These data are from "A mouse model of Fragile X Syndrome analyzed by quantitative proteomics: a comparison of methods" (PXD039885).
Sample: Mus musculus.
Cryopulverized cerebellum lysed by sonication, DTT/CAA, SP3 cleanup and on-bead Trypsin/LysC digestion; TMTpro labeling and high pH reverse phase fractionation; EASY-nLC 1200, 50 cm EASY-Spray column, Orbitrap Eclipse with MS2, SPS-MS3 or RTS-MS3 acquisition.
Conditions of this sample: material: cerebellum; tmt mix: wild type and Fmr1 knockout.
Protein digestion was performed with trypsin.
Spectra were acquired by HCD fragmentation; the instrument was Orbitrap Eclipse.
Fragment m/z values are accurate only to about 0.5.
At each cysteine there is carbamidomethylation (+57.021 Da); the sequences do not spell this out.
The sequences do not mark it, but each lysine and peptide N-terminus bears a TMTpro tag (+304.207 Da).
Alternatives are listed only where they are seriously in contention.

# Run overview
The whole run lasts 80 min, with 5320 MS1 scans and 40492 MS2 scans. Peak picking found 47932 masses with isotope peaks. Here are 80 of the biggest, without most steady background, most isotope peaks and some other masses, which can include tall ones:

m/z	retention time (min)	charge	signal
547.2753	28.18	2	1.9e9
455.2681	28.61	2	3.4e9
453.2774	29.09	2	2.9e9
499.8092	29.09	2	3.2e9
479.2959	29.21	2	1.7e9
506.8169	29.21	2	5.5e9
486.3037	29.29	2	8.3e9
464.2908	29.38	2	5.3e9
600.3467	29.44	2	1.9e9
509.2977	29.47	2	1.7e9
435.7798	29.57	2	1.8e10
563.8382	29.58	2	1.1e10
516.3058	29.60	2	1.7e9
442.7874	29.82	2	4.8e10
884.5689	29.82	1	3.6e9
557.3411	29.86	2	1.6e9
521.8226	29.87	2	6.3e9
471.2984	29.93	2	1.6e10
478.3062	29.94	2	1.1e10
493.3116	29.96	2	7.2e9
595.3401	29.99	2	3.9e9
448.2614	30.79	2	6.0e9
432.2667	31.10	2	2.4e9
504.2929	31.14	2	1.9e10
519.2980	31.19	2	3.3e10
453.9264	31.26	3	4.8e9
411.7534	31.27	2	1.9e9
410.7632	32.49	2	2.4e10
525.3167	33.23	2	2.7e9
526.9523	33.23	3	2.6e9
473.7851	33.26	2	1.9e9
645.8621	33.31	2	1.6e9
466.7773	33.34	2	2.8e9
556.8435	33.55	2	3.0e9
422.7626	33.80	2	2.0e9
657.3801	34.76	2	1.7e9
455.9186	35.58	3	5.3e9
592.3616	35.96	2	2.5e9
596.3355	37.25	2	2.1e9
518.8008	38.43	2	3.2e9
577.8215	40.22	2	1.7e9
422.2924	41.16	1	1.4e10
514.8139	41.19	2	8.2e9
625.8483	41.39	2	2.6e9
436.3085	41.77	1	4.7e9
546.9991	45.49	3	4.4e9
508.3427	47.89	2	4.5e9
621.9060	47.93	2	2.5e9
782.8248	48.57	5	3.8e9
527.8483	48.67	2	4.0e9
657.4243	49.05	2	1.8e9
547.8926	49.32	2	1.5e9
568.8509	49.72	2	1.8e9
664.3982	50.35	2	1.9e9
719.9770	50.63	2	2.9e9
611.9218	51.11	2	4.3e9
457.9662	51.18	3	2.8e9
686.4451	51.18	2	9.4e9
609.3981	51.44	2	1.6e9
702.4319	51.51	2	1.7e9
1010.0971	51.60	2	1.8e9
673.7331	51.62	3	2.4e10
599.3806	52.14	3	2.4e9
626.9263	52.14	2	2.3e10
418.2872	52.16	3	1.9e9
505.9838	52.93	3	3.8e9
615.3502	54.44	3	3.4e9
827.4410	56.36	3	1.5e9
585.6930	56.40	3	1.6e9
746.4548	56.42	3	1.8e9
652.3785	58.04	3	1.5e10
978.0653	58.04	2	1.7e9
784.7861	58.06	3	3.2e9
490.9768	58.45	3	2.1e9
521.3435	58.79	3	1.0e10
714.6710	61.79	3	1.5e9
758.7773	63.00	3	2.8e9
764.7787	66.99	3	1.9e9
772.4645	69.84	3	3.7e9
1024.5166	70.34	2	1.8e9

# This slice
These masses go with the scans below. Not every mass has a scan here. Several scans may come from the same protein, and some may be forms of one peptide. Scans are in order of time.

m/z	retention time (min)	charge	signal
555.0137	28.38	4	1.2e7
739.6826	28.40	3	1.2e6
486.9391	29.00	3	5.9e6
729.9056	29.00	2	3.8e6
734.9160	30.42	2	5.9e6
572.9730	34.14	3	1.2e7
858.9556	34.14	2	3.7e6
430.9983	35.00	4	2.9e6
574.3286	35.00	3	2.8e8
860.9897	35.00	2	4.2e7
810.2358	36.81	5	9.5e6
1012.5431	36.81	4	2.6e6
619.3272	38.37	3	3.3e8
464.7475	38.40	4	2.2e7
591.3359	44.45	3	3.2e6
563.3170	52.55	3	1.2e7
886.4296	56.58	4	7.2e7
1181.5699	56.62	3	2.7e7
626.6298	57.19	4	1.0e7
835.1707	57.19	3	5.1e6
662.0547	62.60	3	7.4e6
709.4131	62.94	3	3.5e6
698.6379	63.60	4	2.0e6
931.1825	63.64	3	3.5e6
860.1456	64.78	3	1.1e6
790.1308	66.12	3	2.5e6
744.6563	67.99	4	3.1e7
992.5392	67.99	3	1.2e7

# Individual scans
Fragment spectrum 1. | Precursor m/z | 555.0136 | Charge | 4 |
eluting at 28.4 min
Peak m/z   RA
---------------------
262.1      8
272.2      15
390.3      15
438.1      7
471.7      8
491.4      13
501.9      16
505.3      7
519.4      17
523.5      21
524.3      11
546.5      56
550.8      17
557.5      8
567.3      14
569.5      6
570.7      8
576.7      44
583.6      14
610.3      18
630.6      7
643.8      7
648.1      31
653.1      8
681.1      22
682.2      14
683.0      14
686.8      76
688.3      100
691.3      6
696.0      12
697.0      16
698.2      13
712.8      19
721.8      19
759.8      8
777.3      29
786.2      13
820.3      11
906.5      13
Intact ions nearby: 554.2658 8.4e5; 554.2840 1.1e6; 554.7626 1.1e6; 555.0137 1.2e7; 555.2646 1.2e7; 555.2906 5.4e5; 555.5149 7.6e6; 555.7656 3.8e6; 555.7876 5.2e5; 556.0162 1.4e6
Peptide matches:
1. ADRESRYEEEEEQSR [0.99]
From: FACT complex subunit SPT16 (Supt16h, Q920B9)
Explained peaks: y2 (262.1), y3 (390.3), b8^3 (438.1), b2 (491.4), y4 (519.4), prec-H2O^4 (550.8), b11^3 (567.3), y13^3 (576.7), b12^3 (610.3), y5 (648.1), y11^2 (721.8), y6 (777.3), y12^2 (786.2), y7 (906.5)

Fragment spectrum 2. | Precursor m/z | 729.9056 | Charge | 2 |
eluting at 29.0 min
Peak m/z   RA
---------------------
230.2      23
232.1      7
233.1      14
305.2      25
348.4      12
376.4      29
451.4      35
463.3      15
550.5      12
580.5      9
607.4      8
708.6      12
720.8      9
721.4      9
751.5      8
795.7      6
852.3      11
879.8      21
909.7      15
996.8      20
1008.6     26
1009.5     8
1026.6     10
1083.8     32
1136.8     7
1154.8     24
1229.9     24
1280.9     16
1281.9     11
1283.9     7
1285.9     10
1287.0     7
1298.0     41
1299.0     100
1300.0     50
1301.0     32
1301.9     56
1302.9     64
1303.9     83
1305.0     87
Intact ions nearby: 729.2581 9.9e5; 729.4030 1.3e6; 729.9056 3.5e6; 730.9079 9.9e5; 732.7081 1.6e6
Peptide matches:
1. ASSGGSQEK [0.99]
From: Lysine-specific demethylase 9 (Rsbn1, Q80T69)
Explained peaks: a1 (348.4), b1 (376.4), y1 (451.4), b2 (463.3), b3 (550.5), y2 (580.5), b4 (607.4), y3 (708.6), prec-H2O^2 (721.4), b6 (751.5), y4 (795.7), b7 (879.8), y6 (909.7), y7 (996.8), b8 (1008.6), b8 iso1 (1009.5), y8 (1083.8)

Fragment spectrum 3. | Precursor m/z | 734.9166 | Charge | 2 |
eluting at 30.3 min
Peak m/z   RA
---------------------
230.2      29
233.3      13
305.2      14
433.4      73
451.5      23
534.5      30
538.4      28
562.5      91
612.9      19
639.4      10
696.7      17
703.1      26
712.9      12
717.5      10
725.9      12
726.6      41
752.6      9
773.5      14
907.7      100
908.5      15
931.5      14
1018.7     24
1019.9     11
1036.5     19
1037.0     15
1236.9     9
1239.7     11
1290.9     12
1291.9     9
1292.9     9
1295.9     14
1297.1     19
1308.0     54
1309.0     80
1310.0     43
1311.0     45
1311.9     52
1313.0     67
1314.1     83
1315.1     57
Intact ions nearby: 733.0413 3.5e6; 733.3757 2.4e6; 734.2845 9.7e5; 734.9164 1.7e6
Peptide matches:
1. QEPNGTSK [0.99]
From: Transmembrane protein 87A (Tmem87a, Q8BXN9)
Explained peaks: b1 (433.4), y1 (451.5), a2 (534.5), y2 (538.4), b2 (562.5), y3 (639.4), y4 (696.7), prec-H2O^2 (725.9), b4 (773.5), y6 (907.7), y6 iso1 (908.5), b6 (931.5), b7 (1018.7), y7 (1036.5)

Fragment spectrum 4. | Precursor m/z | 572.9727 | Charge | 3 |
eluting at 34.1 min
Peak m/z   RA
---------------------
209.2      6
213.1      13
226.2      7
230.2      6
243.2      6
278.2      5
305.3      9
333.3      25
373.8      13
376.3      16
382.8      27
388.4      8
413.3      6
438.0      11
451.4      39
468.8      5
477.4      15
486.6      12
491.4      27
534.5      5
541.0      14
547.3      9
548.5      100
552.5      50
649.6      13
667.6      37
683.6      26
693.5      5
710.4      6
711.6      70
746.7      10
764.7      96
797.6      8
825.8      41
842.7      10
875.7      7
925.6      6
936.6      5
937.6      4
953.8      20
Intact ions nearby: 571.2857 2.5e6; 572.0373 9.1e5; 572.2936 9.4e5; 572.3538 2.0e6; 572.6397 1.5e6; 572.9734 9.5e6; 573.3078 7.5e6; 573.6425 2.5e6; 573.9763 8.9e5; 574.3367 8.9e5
Peptide matches:
1. ADGYNQPDTK [0.99]
From: Heterogeneous nuclear ribonucleoprotein Q (Syncrip, Q7TMK9)
Explained peaks: b1 (376.3), b5^2 (413.3), y5-H2O^2 (438.0), y1 (451.4), b6^2 (477.4), b2 (491.4), y2-H2O (534.5), b3 (548.5), y2 (552.5), y3-H2O (649.6), y3 (667.6), a4 (683.6), b4-H2O (693.5), b4 (711.6), y4-H2O (746.7), y4 (764.7), b5 (825.8), y5-NH3 (875.7), b6-NH3 (936.6), b6 (953.8)

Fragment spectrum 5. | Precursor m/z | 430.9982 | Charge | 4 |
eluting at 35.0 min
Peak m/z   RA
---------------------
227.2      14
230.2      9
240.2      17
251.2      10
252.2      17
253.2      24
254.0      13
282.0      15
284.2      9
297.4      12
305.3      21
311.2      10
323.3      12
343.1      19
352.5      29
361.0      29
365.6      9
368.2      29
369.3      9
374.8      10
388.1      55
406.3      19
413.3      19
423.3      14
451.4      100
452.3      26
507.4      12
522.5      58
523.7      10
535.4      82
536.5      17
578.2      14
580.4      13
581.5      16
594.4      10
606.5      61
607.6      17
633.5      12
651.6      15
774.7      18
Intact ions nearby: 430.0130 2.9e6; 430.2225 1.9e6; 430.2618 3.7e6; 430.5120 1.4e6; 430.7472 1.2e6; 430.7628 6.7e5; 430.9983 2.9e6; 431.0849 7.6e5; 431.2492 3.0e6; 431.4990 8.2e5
Peptide matches:
1. TEAPAAAGPEAK [0.99]
From: Brain acid soluble protein 1 (Basp1, Q91XV3)
Explained peaks: b5^2 (388.1), b1 (406.3), b6^2 (423.3), y1 (451.4), y1 iso1 (452.3), a2 (507.4), y2 (522.5), y2 iso1 (523.7), b2 (535.4), b2 iso1 (536.5), b3 (606.5), b3 iso1 (607.6), y3-H2O (633.5), y3 (651.6), b5 (774.7)

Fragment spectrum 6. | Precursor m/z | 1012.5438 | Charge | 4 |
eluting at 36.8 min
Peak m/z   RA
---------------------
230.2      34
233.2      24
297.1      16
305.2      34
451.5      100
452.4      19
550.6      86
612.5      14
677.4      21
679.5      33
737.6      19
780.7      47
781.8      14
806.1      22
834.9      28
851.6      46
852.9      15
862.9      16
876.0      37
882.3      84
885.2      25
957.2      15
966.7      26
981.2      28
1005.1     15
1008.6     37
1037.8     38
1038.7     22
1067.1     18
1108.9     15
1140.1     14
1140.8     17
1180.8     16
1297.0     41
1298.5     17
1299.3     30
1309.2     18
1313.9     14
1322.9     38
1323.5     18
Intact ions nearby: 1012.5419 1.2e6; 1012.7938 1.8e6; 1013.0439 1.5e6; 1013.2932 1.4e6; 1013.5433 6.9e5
Peptide matches:
1. KAEGAGTEEEGTPKESEPQAAADATEVK [0.99]
From: Brain acid soluble protein 1 (Basp1, Q91XV3)
Explained peaks: y1 (451.5), y1 iso1 (452.4), y2 (550.6), b7^2 (612.5), b8^2 (677.4), y3 (679.5), b1 (737.6), y4 or a2 (780.7), b10^2 (806.1), b11^2 (834.9), y5 (851.6), b12^2 (885.2), b19^3 (957.2), y6 (966.7), y7 (1037.8), y7 iso1 (1038.7), y8 (1108.9), y16^2 (1140.1)

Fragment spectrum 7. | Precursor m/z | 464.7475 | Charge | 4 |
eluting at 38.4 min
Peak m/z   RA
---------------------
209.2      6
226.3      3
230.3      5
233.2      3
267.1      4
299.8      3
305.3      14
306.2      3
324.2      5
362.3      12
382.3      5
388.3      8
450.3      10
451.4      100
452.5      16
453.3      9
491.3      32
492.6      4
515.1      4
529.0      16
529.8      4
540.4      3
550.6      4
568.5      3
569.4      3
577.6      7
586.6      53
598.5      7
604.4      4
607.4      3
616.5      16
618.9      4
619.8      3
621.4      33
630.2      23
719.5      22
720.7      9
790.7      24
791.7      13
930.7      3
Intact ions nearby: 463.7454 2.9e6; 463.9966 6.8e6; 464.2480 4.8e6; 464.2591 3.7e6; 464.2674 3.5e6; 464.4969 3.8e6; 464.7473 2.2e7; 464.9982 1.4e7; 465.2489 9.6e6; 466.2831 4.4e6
Peptide matches:
1. GEIDAHEDSFK [0.99]
From: Spectrin alpha chain, non-erythrocytic 1 (Sptan1, P16546)
Explained peaks: y1^2 (226.3), y2^2 (299.8), b1 (362.3), y9-H2O^3 or y9-NH3^3 (450.3), y1 (451.4), y1 iso1 (452.5), b2 (491.3), b7^2 (529.0), b8^2 (586.6), y2 (598.5), b3 (604.4), b9^2 (630.2), b4 (719.5), b4 iso1 (720.7), b5 (790.7), b5 iso1 (791.7)

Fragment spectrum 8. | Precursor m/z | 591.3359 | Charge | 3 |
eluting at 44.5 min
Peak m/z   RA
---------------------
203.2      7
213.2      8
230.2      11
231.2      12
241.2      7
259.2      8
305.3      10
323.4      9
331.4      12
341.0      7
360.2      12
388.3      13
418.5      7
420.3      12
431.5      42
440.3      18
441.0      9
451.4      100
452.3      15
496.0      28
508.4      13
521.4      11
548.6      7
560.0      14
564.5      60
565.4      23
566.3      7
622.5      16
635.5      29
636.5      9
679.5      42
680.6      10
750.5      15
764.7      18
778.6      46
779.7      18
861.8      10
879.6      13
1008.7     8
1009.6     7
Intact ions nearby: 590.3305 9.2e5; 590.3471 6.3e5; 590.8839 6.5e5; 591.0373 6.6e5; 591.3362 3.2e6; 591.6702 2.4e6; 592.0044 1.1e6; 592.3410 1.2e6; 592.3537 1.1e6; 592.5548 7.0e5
Peptide matches:
1. N(deam)TTGVTEEALK [0.99]
From: Spectrin alpha chain, non-erythrocytic 1 (Sptan1, P16546)
Explained peaks: b1 (420.3), b6-H2O^2 (431.5), b6^2 (440.3), y1 (451.4), y1 iso1 (452.3), b7-H2O^2 (496.0), b2 (521.4), y2 (564.5), y2 iso1 (565.4), b3 (622.5), y3 (635.5), y3 iso1 (636.5), b4 (679.5), b4 iso1 (680.6), y4 (764.7), b5 (778.6), b5 iso1 (779.7), b6 (879.6), b7 (1008.7)

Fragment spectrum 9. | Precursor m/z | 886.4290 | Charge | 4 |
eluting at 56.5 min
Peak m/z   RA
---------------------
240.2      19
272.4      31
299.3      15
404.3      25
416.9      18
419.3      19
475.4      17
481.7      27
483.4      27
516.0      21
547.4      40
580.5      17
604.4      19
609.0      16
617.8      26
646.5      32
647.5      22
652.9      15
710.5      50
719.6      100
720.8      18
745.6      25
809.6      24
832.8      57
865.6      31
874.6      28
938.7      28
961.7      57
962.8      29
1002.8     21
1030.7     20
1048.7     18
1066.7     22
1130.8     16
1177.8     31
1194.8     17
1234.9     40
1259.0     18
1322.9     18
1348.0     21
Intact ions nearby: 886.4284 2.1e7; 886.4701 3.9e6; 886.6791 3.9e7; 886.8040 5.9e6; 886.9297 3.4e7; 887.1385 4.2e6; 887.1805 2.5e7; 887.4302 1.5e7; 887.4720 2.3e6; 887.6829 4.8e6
Peptide matches:
1. VAEDLESEGLM(ox)AEEVQAVQQQEVYGAM(ox)PR [0.99]
From: Spectrin alpha chain, non-erythrocytic 1 (Sptan1, P16546)
Explained peaks: y2 (272.4), b1 (404.3), b5^2 (416.9), y3 (419.3), b2 (475.4), b6^2 (481.7), y5 (547.4), b3 (604.4), y6 (710.5), b4 (719.6), y7 (809.6), b5 (832.8), y8 (938.7), b6 (961.7), b6 iso1 (962.8), b7-H2O (1030.7), b7 (1048.7), y9 (1066.7), b8 (1177.8), y10 (1194.8), b9 (1234.9), y11 (1322.9), b10 or y24-NH3^2 (1348.0)

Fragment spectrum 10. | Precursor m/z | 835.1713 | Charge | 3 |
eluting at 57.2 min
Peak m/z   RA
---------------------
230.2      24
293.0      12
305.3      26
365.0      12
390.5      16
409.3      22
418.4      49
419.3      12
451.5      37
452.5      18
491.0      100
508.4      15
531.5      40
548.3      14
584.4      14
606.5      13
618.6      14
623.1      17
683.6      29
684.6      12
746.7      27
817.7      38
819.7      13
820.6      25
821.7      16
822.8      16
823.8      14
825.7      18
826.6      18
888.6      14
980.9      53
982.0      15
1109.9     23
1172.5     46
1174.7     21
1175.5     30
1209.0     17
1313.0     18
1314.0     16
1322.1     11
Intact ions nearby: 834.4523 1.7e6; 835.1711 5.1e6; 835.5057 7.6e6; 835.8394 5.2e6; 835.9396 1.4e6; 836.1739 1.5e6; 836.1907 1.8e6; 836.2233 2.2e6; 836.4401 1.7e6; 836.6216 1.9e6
Peptide matches:
1. LISQAYEVLSDPKK [0.99]
From: DnaJ homolog subfamily A member 4 (Dnaja4, Q9JMC3)
Explained peaks: a1 (390.5), b1 (418.4), b1 iso1 (419.3), y1 (451.5), y3^2 or b6^2 (491.0), b2 (531.5), b3 (618.6), b4 (746.7), b5 (817.7), y3 (980.9), y3 iso1 (982.0), b7 (1109.9), b8 (1209.0), b9 (1322.1)

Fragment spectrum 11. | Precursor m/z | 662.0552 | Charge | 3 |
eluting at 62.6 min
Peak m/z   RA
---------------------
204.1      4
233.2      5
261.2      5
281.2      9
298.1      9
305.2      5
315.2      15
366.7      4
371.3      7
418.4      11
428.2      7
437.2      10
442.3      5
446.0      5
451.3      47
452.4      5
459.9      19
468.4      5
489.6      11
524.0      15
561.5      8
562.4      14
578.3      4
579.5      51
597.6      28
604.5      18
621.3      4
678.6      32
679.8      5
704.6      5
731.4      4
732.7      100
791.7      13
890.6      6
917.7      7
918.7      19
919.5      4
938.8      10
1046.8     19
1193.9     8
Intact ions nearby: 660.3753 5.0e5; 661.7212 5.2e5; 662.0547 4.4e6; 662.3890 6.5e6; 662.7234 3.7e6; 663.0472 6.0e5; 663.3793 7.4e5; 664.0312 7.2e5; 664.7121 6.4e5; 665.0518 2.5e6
Peptide matches:
1. LADQWQFLVQK [0.99]
From: Spectrin alpha chain, non-erythrocytic 1 (Sptan1, P16546)
Explained peaks: b1 (418.4), b5^2 (459.9), b2 (489.6), b6^2 (524.0), y2-H2O (561.5), y2-NH3 (562.4), y2 (579.5), b7^2 (597.6), b3 (604.5), y3 (678.6), y3 iso1 (679.8), a4 (704.6), b4 (732.7), y4 (791.7), b5 (918.7), b5 iso1 (919.5), y5 (938.8), b6 (1046.8), b7 (1193.9)

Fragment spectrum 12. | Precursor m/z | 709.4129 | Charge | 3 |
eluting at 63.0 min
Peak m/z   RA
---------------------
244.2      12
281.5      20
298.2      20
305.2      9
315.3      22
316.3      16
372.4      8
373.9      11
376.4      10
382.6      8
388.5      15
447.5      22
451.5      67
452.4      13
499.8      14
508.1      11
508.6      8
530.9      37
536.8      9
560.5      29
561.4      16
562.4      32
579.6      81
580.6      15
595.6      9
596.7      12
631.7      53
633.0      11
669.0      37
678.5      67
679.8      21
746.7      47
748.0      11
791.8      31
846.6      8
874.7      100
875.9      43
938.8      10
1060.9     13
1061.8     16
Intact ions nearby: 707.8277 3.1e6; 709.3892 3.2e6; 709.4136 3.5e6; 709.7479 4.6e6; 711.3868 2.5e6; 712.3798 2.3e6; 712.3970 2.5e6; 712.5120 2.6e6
Relative to scan 11, the neutral mass is about 142.07 Da heavier. Recurring here: scan 11's y2, y3, y4 and y5. Moved by the same mass: that scan's b1 to 560.5 (b3 here), b2 to 631.7 (b4 here), b3 to 746.7 (b5 here), b4 to 874.7 (b6 here), b5 to 1060.9 (b7 here).
Peptide matches:
1. AALADQWQFLVQK [0.99]
From: Spectrin alpha chain, non-erythrocytic 1 (Sptan1, P16546)
Explained peaks: b5^2 (373.9), b1 (376.4), b2 (447.5), y1 (451.5), y1 iso1 (452.4), b7^2 (530.9), b3 (560.5), y2 (579.6), y2 iso1 (580.6), b4 (631.7), y3 (678.5), b5 (746.7), y4 (791.8), b6 (874.7), y5 (938.8), b7 (1060.9)

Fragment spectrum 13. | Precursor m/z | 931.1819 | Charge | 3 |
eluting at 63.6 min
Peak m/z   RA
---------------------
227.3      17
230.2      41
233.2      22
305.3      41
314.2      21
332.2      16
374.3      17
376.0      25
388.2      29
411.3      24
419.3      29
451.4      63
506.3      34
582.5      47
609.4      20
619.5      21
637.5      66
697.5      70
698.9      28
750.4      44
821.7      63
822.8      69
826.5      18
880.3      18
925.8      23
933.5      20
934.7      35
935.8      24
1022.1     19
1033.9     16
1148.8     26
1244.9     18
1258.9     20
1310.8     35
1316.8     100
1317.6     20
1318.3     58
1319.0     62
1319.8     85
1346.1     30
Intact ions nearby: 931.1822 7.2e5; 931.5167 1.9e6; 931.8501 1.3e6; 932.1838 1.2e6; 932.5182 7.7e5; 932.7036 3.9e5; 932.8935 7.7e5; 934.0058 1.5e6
Peptide matches:
1. NSMIALVDNLASKEPYYVR [0.99]
From: Unconventional myosin-Id (Myo1d, Q5SYD0)
Explained peaks: b4^2 (376.0), b5^2 (411.3), b1 or y3-H2O (419.3), b2 (506.3), y4-H2O (582.5), a3 (609.4), b3-H2O (619.5), b3 (637.5), y5 (697.5), b4 (750.4), b5 (821.7), y11^2 (822.8), y6 (826.5), y12^2 (880.3), b6 (934.7), b6 iso1 (935.8), b7 (1033.9), b8 (1148.8), b9-H2O (1244.9), y7 (1258.9), y8 (1346.1)

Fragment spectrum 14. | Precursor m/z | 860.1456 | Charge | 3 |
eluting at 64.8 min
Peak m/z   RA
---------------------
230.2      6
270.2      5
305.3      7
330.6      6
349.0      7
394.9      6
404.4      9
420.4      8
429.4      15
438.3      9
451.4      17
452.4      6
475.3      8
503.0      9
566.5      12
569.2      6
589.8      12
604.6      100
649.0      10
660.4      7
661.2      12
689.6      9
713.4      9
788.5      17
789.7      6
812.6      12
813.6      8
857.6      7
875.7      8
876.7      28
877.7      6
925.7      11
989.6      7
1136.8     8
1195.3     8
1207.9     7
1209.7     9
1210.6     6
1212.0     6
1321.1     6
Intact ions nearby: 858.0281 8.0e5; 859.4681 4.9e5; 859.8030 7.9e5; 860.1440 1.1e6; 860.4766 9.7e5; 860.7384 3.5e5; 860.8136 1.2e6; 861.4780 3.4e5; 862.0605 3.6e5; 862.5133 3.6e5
Peptide matches:
1. VANAQSFNAIGVLIYM(ox)DK [0.99]
From: Transferrin receptor protein 1 (Tfrc, Q62351)
Explained peaks: b5^2 (394.9), b1 (404.4), y1 (451.4), y1 iso1 (452.4), b2 (475.3), y2 (566.5), b9^2 (604.6), b4 (660.4), b10^2 (661.2), b11^2 (689.6), y3 (713.4), b5 (788.5), b6-H2O (857.6), b6 (875.7), y4 (876.7), y4 iso1 (877.7), y5 (989.6), b8 (1136.8), b9 (1207.9)

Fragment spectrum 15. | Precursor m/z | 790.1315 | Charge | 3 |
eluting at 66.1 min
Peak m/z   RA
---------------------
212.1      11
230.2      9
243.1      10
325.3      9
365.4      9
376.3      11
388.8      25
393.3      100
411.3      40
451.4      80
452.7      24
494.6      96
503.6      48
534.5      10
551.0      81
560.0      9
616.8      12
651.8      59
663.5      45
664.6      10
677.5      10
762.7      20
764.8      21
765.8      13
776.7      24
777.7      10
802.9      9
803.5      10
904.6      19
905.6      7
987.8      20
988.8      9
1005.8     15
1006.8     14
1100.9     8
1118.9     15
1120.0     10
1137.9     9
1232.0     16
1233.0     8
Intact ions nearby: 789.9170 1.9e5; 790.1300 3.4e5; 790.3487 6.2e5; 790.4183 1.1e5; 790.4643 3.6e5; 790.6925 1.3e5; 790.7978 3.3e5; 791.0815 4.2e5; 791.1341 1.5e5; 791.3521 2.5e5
Peptide matches:
1. ASAELQTLLMNQLTVK [0.99]
From: Anaphase-promoting complex subunit 4 (Anapc4, Q91W96)
Explained peaks: b1 (376.3), y1 (451.4), b7^2 (503.6), b3 (534.5), b8^2 (560.0), b9^2 (616.8), y3 (651.8), b4 (663.5), b4 iso1 (664.6), y4 (764.8), y4 iso1 (765.8), b5 (776.7), b5 iso1 (777.7), b6 (904.6), b6 iso1 (905.6), b7-H2O (987.8), b7-H2O iso1 (988.8), b7 (1005.8), b8-H2O (1100.9), b8 (1118.9), b8 iso1 (1120.0), y7 (1137.9), b9 (1232.0), b9 iso1 (1233.0)

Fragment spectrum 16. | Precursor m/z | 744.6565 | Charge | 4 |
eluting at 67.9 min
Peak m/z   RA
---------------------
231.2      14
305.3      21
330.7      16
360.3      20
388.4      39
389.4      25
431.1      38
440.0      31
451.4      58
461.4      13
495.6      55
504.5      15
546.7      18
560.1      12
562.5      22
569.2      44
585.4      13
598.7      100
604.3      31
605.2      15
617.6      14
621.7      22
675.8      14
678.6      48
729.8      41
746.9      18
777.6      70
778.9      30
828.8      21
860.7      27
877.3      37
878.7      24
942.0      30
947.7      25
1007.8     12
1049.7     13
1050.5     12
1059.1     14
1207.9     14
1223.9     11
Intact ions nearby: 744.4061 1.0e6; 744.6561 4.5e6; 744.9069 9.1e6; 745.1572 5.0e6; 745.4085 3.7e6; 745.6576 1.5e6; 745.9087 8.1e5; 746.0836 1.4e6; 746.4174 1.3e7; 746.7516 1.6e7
Peptide matches:
1. NTTGVTEEALKEFSMMFK [0.99]
From: Spectrin alpha chain, non-erythrocytic 1 (Sptan1, P16546)
Explained peaks: y4^2 (431.1), b6^2 (440.0), y1 (451.4), b7^2 (504.5), b8^2 (569.2), y2 (598.7), b9^2 (604.3), b4 (678.6), y3 (729.8), b5 (777.6), y8^2 (828.8), y4 (860.7), b11^2 (877.3), b6 (878.7), b12^2 (942.0), y5 (947.7), b7 (1007.8), y12^2 or b14-H2O^2 (1049.7), b9 (1207.9), y7 (1223.9)

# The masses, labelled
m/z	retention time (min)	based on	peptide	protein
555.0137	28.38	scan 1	ADRESRYEEEEEQSR	Supt16h
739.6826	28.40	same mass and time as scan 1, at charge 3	ADRESRYEEEEEQSR	Supt16h
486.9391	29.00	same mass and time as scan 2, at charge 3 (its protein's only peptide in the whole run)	ASSGGSQEK	Rsbn1 (rests on one peptide)
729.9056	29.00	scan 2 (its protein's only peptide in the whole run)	ASSGGSQEK	Rsbn1 (rests on one peptide)
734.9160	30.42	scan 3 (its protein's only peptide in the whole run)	QEPNGTSK	Tmem87a (rests on one peptide)
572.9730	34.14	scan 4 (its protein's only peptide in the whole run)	ADGYNQPDTK	Syncrip (rests on one peptide)
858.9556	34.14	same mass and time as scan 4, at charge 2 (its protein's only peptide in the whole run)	ADGYNQPDTK	Syncrip (rests on one peptide)
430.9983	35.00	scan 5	TEAPAAAGPEAK	Basp1
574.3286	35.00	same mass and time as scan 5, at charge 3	TEAPAAAGPEAK	Basp1
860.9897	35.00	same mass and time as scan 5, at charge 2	TEAPAAAGPEAK	Basp1
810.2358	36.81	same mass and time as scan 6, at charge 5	KAEGAGTEEEGTPKESEPQAAADATEVK	Basp1
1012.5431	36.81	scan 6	KAEGAGTEEEGTPKESEPQAAADATEVK	Basp1
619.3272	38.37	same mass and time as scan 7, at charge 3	GEIDAHEDSFK	Sptan1
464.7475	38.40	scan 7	GEIDAHEDSFK	Sptan1
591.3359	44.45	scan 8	N(deam)TTGVTEEALK	Sptan1
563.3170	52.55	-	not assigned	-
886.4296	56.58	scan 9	VAEDLESEGLM(ox)AEEVQAVQQQEVYGAM(ox)PR	Sptan1
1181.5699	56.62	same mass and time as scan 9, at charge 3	VAEDLESEGLM(ox)AEEVQAVQQQEVYGAM(ox)PR	Sptan1
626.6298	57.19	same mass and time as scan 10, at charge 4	LISQAYEVLSDPKK	Dnaja4
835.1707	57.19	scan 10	LISQAYEVLSDPKK	Dnaja4
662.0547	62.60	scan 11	LADQWQFLVQK	Sptan1
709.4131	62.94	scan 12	AALADQWQFLVQK	Sptan1
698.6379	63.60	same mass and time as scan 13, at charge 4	NSMIALVDNLASKEPYYVR	Myo1d
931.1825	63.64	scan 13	NSMIALVDNLASKEPYYVR	Myo1d
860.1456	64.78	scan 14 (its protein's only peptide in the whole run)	VANAQSFNAIGVLIYM(ox)DK	Tfrc (rests on one peptide)
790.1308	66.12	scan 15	ASAELQTLLMNQLTVK	Anapc4
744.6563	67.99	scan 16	NTTGVTEEALKEFSMMFK	Sptan1
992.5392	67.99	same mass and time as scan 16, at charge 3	NTTGVTEEALKEFSMMFK	Sptan1

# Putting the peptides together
- Scans 5 and 6: 2 peptides of Brain acid soluble protein 1 (Basp1, Q91XV3). These scans cover residues 25-52 and 148-159 of its 226 residues.
- Scans 7, 8, 9, 11, 12 and 16: 6 peptides of Spectrin alpha chain, non-erythrocytic 1 (Sptan1, P16546). These scans cover residues 408-418, 1153-1181, 1634-1646 and 2316-2333 of its 2472 residues.